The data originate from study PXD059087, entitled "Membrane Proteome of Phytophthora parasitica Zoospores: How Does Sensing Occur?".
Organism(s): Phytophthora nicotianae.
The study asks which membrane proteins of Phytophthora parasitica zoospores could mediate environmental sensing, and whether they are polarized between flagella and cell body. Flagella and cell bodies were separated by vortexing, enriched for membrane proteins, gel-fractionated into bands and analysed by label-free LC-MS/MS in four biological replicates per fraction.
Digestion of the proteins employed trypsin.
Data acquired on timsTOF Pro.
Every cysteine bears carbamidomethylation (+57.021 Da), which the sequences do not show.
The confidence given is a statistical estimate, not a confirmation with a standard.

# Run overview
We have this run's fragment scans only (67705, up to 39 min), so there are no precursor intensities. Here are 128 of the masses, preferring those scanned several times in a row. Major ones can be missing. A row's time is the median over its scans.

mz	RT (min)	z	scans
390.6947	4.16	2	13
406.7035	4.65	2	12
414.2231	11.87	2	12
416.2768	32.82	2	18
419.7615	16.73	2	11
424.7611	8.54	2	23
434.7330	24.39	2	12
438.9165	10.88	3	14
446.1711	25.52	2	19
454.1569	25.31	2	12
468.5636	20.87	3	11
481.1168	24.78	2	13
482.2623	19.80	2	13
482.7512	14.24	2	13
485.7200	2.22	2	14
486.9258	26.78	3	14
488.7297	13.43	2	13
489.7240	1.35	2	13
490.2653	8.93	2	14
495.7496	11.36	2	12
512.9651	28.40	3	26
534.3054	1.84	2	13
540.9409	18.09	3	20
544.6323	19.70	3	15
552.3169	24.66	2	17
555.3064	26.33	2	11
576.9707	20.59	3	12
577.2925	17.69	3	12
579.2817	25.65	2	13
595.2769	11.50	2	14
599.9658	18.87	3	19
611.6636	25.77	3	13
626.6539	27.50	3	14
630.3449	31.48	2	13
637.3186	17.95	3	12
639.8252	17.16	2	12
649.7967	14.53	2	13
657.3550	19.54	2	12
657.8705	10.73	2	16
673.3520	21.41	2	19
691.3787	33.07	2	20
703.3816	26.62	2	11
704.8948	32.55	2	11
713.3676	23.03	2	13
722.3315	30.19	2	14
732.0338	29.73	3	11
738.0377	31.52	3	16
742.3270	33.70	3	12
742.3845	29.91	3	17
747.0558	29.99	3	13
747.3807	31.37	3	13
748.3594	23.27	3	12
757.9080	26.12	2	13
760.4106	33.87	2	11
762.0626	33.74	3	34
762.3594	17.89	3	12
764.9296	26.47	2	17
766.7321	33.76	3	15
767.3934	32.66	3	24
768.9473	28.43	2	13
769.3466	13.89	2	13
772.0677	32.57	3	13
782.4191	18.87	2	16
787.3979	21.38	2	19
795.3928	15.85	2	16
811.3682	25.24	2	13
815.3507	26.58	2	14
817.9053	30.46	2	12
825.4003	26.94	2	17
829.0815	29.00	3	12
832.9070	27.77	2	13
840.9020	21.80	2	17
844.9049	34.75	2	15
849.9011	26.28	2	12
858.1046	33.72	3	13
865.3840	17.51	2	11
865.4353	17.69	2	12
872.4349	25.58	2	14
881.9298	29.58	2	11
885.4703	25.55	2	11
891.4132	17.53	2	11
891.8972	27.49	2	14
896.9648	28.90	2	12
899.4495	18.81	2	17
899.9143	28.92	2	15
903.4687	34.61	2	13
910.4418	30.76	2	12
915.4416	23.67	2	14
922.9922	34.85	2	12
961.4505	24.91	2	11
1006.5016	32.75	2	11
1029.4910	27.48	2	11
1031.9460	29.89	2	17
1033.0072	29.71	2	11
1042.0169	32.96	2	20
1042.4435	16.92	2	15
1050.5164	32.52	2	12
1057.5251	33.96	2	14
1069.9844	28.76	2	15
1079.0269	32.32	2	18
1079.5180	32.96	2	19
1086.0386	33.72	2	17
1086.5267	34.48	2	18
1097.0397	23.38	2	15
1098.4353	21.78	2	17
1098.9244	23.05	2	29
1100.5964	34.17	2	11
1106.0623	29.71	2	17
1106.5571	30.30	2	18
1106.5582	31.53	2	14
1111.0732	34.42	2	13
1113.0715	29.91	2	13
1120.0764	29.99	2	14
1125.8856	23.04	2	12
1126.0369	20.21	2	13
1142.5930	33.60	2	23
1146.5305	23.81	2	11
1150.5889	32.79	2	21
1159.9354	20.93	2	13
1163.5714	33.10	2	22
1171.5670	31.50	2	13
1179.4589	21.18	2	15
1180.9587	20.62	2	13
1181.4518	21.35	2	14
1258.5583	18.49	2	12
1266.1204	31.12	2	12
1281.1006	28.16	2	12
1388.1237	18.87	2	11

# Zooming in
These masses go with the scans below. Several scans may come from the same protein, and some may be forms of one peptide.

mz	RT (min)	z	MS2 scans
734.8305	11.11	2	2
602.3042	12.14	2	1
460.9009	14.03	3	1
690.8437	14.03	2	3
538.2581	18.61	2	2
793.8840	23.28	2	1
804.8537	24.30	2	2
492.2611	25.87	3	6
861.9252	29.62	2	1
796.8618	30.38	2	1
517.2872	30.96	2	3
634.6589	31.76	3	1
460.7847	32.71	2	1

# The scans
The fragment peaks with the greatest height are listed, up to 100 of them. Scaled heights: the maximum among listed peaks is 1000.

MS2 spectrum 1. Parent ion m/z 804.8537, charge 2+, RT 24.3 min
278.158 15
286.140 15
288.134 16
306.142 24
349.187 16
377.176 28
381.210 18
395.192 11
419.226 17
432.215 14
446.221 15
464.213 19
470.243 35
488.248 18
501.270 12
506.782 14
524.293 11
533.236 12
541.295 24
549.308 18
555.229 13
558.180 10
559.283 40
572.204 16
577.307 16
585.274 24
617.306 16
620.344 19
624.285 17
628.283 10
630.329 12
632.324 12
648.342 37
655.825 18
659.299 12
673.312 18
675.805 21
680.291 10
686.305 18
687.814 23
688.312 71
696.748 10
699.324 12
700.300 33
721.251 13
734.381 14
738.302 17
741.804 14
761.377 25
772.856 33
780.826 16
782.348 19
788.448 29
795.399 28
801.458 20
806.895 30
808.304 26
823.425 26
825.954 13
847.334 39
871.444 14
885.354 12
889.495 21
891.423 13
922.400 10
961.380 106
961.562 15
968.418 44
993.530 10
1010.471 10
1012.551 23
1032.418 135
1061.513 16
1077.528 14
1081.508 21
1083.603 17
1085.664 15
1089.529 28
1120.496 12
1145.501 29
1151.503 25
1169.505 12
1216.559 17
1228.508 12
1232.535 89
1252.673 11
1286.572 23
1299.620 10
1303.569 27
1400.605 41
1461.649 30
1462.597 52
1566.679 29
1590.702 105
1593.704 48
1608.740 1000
Possible identities: {"FSAASLANM[Oxidation]DGM[Oxidation]FSK": "99%"}
Identified fragments: 288.134 [b3-H2O], 306.142 [b3], 349.187 [a4], 377.176 [b4], 381.210 [y3], 464.213 [b5], 549.308 [a6], 559.283 [b6-H2O], 577.307 [b6], 585.274 [y5], 620.344 [a7], 630.329 [b7-H2O], 648.342 [b7], 687.814 [y13++], 700.300 [y6], 772.856 [precursor-CH4SO++], 847.334 [y7], 961.380 [y8], 968.418 [y9-CH4SO], 1032.418 [y9], 1081.508 [y10-CH4SO], 1145.501 [y10], 1228.508 [b12], 1232.535 [y11], 1303.569 [y12], 1461.649 [y14], 1462.597 [b14]

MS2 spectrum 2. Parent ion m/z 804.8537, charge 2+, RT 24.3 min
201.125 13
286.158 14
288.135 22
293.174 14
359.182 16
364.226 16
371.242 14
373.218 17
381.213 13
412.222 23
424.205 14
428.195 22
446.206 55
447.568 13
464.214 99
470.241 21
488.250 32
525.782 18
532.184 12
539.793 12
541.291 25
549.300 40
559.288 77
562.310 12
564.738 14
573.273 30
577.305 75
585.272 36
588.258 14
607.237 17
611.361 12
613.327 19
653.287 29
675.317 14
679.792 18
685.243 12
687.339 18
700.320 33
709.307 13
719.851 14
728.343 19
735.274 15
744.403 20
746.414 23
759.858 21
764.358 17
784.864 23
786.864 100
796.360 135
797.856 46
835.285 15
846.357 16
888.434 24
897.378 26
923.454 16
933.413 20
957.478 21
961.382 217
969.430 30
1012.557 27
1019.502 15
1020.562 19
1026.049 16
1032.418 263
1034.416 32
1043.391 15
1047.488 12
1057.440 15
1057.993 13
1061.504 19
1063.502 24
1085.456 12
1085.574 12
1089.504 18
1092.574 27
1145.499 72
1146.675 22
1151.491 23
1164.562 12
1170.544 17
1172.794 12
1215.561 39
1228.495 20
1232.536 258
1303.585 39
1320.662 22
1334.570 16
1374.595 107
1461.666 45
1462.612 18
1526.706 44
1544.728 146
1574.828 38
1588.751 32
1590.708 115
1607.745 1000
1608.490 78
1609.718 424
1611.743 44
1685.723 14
Same precursor as scan 1 and at about the same time. Shared peaks include scan 1's b14, y3, y5, y8, y9, y10, y11 and y12.
Possible identities: {"FSAASLANM[Oxidation]DGM[Oxidation]FSK": "99%"}
Identified fragments: 288.135 [b3-H2O], 381.213 [y3], 446.206 [b5-H2O], 464.214 [b5], 559.288 [b6-H2O], 564.738 [y10-NH3++], 577.305 [b6], 585.272 [y5], 897.378 [y8-CH4SO], 961.382 [y8], 1032.418 [y9], 1145.499 [y10], 1228.495 [b12], 1232.536 [y11], 1303.585 [y12], 1374.595 [y13], 1462.612 [b14]

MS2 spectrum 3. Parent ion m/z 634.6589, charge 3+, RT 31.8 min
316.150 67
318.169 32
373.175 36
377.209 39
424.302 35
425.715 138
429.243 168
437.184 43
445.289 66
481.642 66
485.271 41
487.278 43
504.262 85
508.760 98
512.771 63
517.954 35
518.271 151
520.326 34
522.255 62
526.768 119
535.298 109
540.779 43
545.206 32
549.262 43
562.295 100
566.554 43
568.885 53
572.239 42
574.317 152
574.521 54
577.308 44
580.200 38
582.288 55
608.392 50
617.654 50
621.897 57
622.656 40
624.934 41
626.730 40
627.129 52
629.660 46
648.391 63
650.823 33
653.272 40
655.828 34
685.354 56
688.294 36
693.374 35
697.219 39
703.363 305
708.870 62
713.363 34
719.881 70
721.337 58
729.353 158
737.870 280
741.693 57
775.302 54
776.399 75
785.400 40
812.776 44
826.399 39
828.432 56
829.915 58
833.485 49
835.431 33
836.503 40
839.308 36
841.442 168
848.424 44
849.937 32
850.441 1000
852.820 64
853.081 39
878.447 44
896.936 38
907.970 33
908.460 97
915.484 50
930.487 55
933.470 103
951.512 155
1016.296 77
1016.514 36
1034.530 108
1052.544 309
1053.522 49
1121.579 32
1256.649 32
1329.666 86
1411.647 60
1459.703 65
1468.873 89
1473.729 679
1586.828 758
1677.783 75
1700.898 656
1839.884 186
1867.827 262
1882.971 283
Possible identities: {"SDLIGHVQTTFEEIQGK": "99%"}
Identified fragments: 316.150 [b3], 425.715 [y7++], 526.768 [b10++], 574.317 [y5], 582.288 [y10-NH3++], 655.828 [b12-H2O++], 685.354 [y6-H2O], 703.363 [y6], 708.870 [y12++], 729.353 [b13++], 785.400 [y14-NH3++], 841.442 [y15-H2O++], 849.937 [b15++], 850.441 [b8], 878.447 [b16++], 907.970 [y16++], 933.470 [b9-H2O], 1034.530 [b10-H2O], 1052.544 [b10], 1473.729 [y13], 1586.828 [y14]

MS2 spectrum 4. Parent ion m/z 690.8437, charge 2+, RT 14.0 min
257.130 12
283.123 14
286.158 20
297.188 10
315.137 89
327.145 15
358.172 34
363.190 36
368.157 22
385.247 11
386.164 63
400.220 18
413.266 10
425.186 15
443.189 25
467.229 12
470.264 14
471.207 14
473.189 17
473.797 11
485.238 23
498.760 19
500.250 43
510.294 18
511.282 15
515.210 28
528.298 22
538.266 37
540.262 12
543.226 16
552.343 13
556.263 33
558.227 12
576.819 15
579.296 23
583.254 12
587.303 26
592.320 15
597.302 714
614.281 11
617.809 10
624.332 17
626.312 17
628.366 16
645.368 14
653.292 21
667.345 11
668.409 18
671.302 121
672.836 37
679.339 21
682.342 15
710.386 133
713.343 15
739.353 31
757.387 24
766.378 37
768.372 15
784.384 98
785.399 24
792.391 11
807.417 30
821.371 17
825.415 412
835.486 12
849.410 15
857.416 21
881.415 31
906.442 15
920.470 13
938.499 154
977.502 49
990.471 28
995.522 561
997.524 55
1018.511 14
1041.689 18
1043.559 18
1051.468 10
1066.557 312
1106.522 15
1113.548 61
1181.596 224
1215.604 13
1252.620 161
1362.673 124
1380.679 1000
Possible identities: {"GAADAGLDIPHSEK": "99%"}
Identified fragments: 358.172 [a5], 363.190 [y3], 368.157 [b5-H2O], 386.164 [b5], 425.186 [b6-H2O], 443.189 [b6], 500.250 [y4], 538.266 [b7-H2O], 579.296 [y5-H2O], 597.302 [y5], 617.809 [y12-H2O++], 653.292 [b8-H2O], 671.302 [b8], 710.386 [y6], 766.378 [b9-H2O], 784.384 [b9], 825.415 [y7], 938.499 [y8], 977.502 [y9-H2O], 995.522 [y9], 1018.511 [b11], 1066.557 [y10], 1181.596 [y11], 1252.620 [y12], 1380.679 [precursor]

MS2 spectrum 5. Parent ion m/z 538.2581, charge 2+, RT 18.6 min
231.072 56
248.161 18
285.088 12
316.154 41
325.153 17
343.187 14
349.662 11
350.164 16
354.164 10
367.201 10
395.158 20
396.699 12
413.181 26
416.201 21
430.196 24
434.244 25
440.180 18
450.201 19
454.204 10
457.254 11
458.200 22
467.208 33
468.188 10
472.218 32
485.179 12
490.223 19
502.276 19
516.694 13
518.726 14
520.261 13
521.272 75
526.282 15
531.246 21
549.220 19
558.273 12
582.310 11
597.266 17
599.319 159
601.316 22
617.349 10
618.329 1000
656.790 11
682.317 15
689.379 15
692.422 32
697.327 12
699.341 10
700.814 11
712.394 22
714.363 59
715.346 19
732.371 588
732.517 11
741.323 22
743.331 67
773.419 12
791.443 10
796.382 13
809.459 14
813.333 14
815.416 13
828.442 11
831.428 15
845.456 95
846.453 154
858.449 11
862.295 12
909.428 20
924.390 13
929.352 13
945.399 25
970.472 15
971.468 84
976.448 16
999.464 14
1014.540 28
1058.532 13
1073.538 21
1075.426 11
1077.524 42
Possible identities: {"DDLNPSWTK": "99%"}
Identified fragments: 248.161 [y2], 316.154 [a3], 434.244 [y3], 440.180 [b4-H2O], 472.218 [PSWT internal], 521.272 [y4], 618.329 [y5], 714.363 [y6-H2O], 715.346 [y6-NH3], 732.371 [y6], 845.456 [y7]

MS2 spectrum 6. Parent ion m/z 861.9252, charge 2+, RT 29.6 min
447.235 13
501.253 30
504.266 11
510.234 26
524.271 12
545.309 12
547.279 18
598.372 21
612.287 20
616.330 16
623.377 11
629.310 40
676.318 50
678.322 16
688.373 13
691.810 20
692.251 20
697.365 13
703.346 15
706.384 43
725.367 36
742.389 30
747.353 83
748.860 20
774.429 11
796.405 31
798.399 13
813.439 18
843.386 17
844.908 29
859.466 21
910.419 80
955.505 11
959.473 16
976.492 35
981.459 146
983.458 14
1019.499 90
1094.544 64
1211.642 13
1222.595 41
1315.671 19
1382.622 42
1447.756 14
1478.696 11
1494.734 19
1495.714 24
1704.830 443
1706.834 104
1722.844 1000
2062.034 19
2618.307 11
Possible identities: {"QVICQIAYAEIDGDK": "99%"}
Identified fragments: 501.253 [b4], 547.279 [y5], 612.287 [b5-NH3], 629.310 [b5], 676.318 [y6], 691.810 [y12++], 725.367 [b6-NH3], 742.389 [b6], 747.353 [y7], 796.405 [b7-NH3], 813.439 [b7], 910.419 [y8], 959.473 [b8-NH3], 976.492 [b8], 981.459 [y9], 1094.544 [y10], 1222.595 [y11], 1382.622 [y12], 1478.696 [y13-NH3], 1495.714 [y13], 1722.844 [precursor]

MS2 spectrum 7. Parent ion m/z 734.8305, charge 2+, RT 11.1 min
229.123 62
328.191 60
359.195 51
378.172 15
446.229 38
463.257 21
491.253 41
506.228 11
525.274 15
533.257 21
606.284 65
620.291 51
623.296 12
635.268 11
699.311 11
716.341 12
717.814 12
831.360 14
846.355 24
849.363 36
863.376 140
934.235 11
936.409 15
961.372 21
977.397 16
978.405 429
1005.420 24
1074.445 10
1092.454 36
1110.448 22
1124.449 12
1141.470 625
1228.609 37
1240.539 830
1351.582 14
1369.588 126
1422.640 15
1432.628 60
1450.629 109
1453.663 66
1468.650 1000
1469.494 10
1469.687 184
Possible identities: {"VEVYDQDSSSPDK": "99%"}
Identified fragments: 328.191 [b3], 359.195 [y3], 446.229 [y4], 463.257 [a4], 491.253 [b4], 506.228 [VYDQ internal], 533.257 [y5], 606.284 [b5], 620.291 [y6], 831.360 [b7-H2O], 846.355 [y8-NH3], 849.363 [b7], 863.376 [y8], 936.409 [b8], 961.372 [y9-NH3], 978.405 [y9], 1005.420 [b9-H2O], 1092.454 [b10-H2O], 1110.448 [b10], 1124.449 [y10-NH3], 1141.470 [y10], 1240.539 [y11], 1351.582 [y12-H2O], 1369.588 [y12], 1468.650 [precursor]

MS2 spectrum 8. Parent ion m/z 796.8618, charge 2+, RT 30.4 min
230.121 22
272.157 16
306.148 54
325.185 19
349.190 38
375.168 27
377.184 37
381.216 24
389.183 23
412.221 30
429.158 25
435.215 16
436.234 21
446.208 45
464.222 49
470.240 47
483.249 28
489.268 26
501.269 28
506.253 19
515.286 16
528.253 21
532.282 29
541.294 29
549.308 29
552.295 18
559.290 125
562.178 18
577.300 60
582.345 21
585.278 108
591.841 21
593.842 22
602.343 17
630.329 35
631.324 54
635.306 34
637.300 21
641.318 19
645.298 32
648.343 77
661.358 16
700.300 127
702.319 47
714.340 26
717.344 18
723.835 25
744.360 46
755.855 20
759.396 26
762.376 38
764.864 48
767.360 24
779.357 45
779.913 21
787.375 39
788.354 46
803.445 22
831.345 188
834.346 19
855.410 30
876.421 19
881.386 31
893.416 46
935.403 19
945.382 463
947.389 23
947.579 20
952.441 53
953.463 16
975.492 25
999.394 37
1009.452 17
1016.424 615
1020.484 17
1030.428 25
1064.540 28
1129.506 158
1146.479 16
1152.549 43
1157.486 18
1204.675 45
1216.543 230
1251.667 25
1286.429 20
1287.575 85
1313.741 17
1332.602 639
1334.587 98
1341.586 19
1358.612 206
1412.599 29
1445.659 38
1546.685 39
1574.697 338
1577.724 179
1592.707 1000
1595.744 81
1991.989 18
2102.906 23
Compared with scan 1, the neutral mass is about 15.98 Da lighter. Recurring here: scan 1's b3, b4, b5, b6, b7, y3, y5 and y6. Moved by the same mass: scan 1's y7 to 831.345, y8 to 945.382, y9 to 1016.424, y10 to 1129.506, y11 to 1216.543.
Possible identities: {"FSAASLANMDGM[Oxidation]FSK": "99%"}
Identified fragments: 306.148 [b3], 349.190 [a4], 377.184 [b4], 381.216 [y3], 446.208 [b5-H2O], 464.222 [b5], 528.253 [y4], 549.308 [a6], 559.290 [b6-H2O], 577.300 [b6], 585.278 [y5], 630.329 [b7-H2O], 648.343 [b7], 700.300 [y6], 744.360 [b8-H2O], 762.376 [b8], 764.864 [precursor-CH4SO++], 788.354 [precursor-NH3++], 831.345 [y7], 881.386 [y8-CH4SO], 893.416 [b9], 945.382 [y8], 999.394 [y9-NH3], 1016.424 [y9], 1129.506 [y10], 1152.549 [y11-CH4SO], 1216.543 [y11], 1287.575 [y12], 1341.586 [b13-H2O], 1358.612 [y13], 1445.659 [y14]

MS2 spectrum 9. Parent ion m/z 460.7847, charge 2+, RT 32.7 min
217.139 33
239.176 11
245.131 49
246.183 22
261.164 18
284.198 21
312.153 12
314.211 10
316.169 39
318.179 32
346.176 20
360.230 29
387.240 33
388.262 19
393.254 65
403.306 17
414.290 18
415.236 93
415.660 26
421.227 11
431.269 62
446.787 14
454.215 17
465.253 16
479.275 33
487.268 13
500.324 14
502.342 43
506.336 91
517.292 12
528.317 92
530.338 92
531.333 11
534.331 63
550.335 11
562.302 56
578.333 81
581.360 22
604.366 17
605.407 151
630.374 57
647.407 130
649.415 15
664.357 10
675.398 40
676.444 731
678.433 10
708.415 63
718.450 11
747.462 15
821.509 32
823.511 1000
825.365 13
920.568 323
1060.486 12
Possible identities: {"PFAVLFVK": "99%"}
Identified fragments: 217.139 [a2], 245.131 [b2], 246.183 [y2], 261.164 [LF internal], 284.198 [AVL internal], 316.169 [b3], 360.230 [VLF internal], 387.240 [a4], 393.254 [y3], 415.236 [b4], 431.269 [FAVL internal], 500.324 [a5], 506.336 [y4], 528.317 [b5], 605.407 [y5], 675.398 [b6], 676.444 [y6], 823.511 [y7], 920.568 [precursor]

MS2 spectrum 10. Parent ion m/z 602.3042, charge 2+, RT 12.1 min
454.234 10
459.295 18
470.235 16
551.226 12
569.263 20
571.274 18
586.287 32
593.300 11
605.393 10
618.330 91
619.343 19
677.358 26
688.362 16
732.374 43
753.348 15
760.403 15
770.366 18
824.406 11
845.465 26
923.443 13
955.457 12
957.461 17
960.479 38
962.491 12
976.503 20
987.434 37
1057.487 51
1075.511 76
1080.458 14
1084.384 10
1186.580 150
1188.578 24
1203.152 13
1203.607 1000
Compared with scan 5, this peptide measures about 128.09 Da heavier. Shared peaks include that scan's y5, y6 and y7.
Possible identities: {"KDDLNPSWTK": "99%"}
Identified fragments: 454.234 [b4-H2O], 569.263 [b5-NH3], 586.287 [b5], 593.300 [precursor-H2O++], 618.330 [y5], 732.374 [y6], 753.348 [b7-NH3], 770.366 [b7], 845.465 [y7], 960.479 [y8], 1057.487 [b9], 1075.511 [y9], 1203.607 [precursor]

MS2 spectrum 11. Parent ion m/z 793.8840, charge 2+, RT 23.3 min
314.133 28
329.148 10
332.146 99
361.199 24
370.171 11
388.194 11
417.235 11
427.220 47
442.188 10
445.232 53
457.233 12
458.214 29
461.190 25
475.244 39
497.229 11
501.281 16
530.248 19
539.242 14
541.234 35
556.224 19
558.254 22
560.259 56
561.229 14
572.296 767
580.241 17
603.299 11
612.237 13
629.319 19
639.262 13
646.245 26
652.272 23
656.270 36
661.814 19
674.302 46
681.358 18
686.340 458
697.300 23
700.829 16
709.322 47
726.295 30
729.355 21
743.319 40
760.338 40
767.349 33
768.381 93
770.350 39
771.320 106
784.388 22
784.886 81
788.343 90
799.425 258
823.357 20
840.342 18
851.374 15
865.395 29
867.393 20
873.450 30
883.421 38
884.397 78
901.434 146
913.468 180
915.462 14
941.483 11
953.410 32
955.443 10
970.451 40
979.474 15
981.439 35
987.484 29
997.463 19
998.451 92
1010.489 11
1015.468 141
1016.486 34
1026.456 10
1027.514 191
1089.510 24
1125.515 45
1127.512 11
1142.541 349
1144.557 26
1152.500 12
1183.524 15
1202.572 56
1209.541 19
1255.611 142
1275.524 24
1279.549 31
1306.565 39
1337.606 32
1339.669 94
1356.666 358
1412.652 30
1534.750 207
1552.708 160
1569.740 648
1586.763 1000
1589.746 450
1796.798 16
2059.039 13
Possible identities: {"TETIDNNLNPNWR": "99%"}
Identified fragments: 314.133 [b3-H2O], 332.146 [b3], 361.199 [y2], 417.235 [a4], 427.220 [b4-H2O], 445.232 [b4], 457.233 [y7++], 458.214 [y3-NH3], 475.244 [y3], 560.259 [b5], 572.296 [y4], 674.302 [b6], 686.340 [y5], 771.320 [b7-NH3], 784.886 [precursor-H2O++], 788.343 [b7], 799.425 [y6], 883.421 [b8-H2O], 884.397 [b8-NH3], 901.434 [b8], 913.468 [y7], 987.484 [a9], 997.463 [b9-H2O], 998.451 [b9-NH3], 1010.489 [y8-NH3], 1015.468 [b9], 1027.514 [y8], 1125.515 [y9-NH3], 1142.541 [y9], 1209.541 [b11-NH3], 1255.611 [y10], 1356.666 [y11], 1412.652 [b12], 1586.763 [precursor]

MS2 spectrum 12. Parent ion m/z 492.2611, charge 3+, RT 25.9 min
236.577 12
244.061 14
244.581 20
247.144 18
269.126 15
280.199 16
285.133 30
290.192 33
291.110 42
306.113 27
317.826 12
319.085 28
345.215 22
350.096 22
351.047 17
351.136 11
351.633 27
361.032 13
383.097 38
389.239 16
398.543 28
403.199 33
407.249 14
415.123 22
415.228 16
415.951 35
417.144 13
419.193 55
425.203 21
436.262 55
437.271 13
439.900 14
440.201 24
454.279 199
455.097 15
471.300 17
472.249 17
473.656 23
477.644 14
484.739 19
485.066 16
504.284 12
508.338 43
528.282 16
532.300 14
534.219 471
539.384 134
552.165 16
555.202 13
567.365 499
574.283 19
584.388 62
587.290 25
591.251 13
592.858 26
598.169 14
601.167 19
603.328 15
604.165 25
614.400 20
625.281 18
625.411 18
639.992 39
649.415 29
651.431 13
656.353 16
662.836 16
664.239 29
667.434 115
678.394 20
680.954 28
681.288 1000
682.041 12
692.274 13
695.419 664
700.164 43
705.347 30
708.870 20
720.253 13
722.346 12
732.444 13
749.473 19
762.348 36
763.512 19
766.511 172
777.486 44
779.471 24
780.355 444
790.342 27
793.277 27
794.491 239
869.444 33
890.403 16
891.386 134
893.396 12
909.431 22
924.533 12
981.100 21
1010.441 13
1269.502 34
Possible identities: {"RPLSLQVFDEDR": "99%"}
Identified fragments: 247.144 [VF internal], 389.239 [b7-NH3++], 419.193 [y3], 454.279 [b4], 534.219 [y4], 567.365 [b5], 678.394 [b6-NH3], 681.288 [y5], 695.419 [b6], 762.348 [y6-H2O], 780.355 [y6], 794.491 [b7], 890.403 [y7-H2O], 891.386 [y7-NH3], 924.533 [b8-NH3]

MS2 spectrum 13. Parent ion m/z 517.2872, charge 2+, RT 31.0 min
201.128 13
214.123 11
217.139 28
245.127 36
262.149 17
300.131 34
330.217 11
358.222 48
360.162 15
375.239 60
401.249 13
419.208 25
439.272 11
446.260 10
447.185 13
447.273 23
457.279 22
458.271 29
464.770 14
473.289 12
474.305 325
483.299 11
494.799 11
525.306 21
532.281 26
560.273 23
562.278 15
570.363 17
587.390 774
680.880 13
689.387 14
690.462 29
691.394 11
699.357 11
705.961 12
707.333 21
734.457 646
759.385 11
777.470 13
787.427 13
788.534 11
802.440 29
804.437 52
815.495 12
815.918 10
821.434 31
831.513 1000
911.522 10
Possible identities: {"SDPFLVLSR": "99%"}
Identified fragments: 245.127 [y2-NH3], 262.149 [y2], 375.239 [y3], 447.185 [b4], 457.279 [y4-NH3], 464.770 [y8-H2O++], 474.305 [y4], 532.281 [a5], 560.273 [b5], 570.363 [y5-NH3], 587.390 [y5], 734.457 [y6], 831.513 [y7]

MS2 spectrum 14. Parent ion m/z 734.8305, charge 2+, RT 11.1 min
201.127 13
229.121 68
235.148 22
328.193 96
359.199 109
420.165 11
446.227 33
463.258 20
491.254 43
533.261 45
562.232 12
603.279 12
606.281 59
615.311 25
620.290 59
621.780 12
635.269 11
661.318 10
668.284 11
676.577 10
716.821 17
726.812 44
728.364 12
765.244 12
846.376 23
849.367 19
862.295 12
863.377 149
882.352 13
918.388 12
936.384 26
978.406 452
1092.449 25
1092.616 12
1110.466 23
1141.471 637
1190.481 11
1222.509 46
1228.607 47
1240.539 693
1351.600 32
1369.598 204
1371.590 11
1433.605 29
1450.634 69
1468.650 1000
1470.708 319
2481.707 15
The same precursor as scan 7 and at about the same time. The peaks in common include scan 7's y4, y5, y6, y8, y9, y10, y11 and y12.
Possible identities: {"VEVYDQDSSSPDK": "99%"}
Identified fragments: 201.127 [a2], 229.121 [b2], 328.193 [b3], 359.199 [y3], 446.227 [y4], 463.258 [a4], 491.254 [b4], 533.261 [y5], 562.232 [y10-H2O++], 606.281 [b5], 620.290 [y6], 849.367 [b7], 863.377 [y8], 918.388 [b8-H2O], 978.406 [y9], 1092.449 [b10-H2O], 1110.466 [b10], 1141.471 [y10], 1190.481 [b11-NH3], 1240.539 [y11], 1369.598 [y12], 1468.650 [precursor]

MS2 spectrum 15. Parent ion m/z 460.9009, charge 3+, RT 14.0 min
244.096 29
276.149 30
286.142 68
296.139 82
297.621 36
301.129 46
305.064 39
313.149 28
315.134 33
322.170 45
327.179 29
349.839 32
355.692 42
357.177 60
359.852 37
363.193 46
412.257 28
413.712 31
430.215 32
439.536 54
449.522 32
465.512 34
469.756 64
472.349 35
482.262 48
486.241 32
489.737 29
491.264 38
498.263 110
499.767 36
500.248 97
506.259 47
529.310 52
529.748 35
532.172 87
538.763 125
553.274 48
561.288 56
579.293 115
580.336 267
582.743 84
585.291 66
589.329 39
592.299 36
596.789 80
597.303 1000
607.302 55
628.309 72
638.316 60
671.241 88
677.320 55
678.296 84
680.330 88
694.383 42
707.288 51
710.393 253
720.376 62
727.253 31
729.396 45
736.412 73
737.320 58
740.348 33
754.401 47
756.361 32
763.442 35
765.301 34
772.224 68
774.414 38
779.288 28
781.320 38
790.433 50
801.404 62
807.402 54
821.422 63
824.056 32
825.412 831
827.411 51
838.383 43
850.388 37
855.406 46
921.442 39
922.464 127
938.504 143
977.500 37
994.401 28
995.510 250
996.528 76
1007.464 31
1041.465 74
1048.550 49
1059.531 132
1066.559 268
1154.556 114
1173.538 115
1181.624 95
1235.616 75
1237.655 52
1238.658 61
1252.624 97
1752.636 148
Same neutral mass as scan 4, at another charge and at about the same time. The peaks in common include that scan's y4, y5, y6, y7, y8, y9, y10 and y12.
Possible identities: {"GAADAGLDIPHSEK": "99%"}
Identified fragments: 244.096 [DAG internal], 286.142 [GLD internal], 315.134 [b4], 355.692 [y6++], 357.177 [DAGL internal], 363.193 [y3], 469.756 [y8++], 498.263 [y9++], 500.248 [y4], 553.274 [b12++], 579.293 [y5-H2O], 597.303 [y5], 710.393 [y6], 807.402 [y7-H2O], 825.412 [y7], 938.504 [y8], 977.500 [y9-H2O], 995.510 [y9], 1048.550 [y10-H2O], 1066.559 [y10], 1235.616 [y12-NH3], 1252.624 [y12]

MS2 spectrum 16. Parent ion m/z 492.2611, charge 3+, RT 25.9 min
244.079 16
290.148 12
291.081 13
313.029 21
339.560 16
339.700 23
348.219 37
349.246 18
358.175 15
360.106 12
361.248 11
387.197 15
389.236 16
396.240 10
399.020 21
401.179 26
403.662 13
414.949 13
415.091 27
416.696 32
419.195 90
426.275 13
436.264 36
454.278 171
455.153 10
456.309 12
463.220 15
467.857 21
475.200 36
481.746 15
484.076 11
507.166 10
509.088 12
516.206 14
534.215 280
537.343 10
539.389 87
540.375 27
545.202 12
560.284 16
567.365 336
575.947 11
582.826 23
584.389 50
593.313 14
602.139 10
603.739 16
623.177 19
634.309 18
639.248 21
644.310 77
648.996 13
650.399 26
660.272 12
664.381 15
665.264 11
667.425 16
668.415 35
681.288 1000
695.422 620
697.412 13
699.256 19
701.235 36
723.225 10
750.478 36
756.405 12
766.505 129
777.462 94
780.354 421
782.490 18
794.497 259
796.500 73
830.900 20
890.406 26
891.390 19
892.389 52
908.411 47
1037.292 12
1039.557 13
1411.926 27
The same precursor as scan 12 and at about the same time. Recurring here: that scan's b4, b5, b6, b7, y3, y4, y5 and y6.
Possible identities: {"RPLSLQVFDEDR": "99%"}
Identified fragments: 290.148 [y2], 339.700 [b6-NH3++], 348.219 [b6++], 360.106 [DED internal], 389.236 [b7-NH3++], 401.179 [y3-H2O], 419.195 [y3], 436.264 [b4-H2O], 454.278 [b4], 516.206 [y4-H2O], 534.215 [y4], 567.365 [b5], 593.313 [b10++], 667.425 [a6], 681.288 [y5], 695.422 [b6], 777.462 [b7-NH3], 780.354 [y6], 794.497 [b7], 890.406 [y7-H2O], 891.390 [y7-NH3], 908.411 [y7], 1039.557 [b9-NH3]

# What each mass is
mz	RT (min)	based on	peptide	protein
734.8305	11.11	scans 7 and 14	VEVYDQDSSSPDK	C2 domain-containing protein (W2MJ08)
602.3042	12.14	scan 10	KDDLNPSWTK	C2 domain-containing protein (W2MJ08)
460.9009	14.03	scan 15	GAADAGLDIPHSEK	60S ribosomal protein L5 (A0A0W8BPY4)
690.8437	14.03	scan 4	GAADAGLDIPHSEK	60S ribosomal protein L5 (A0A0W8BPY4)
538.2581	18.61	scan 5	DDLNPSWTK	C2 domain-containing protein (W2MJ08)
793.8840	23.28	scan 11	TETIDNNLNPNWR	C2 domain-containing protein (W2MJ08)
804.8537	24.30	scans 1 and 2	FSAASLANM[Oxidation]DGM[Oxidation]FSK	C2 domain-containing protein (W2MJ08)
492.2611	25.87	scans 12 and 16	RPLSLQVFDEDR	C2 domain-containing protein (W2MJ08)
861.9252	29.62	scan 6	QVICQIAYAEIDGDK	60S ribosomal protein L5 (A0A0W8BPY4)
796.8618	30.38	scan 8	FSAASLANMDGM[Oxidation]FSK	C2 domain-containing protein (W2MJ08)
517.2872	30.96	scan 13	SDPFLVLSR	C2 domain-containing protein (W2MJ08)
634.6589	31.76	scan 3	SDLIGHVQTTFEEIQGK	C2 domain-containing protein (W2MJ08)
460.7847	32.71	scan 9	PFAVLFVK	C2 domain-containing protein (W2MJ08)

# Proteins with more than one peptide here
- Scans 1, 2, 3, 5, 7, 8, 9, 10, 11, 12, 13, 14 and 16: 9 peptides of C2 domain-containing protein (L914_16950, W2MJ08). These scans cover residues 38-45, 60-69, 85-97, 157-180, 194-206, 222-233 and 237-253 of its 721 residues.
- Scans 4, 6 and 15: 2 peptides of 60S ribosomal protein L5 (AM587_10013706, A0A0W8BPY4). These scans cover residues 59-73 and 174-187 of its 305 residues.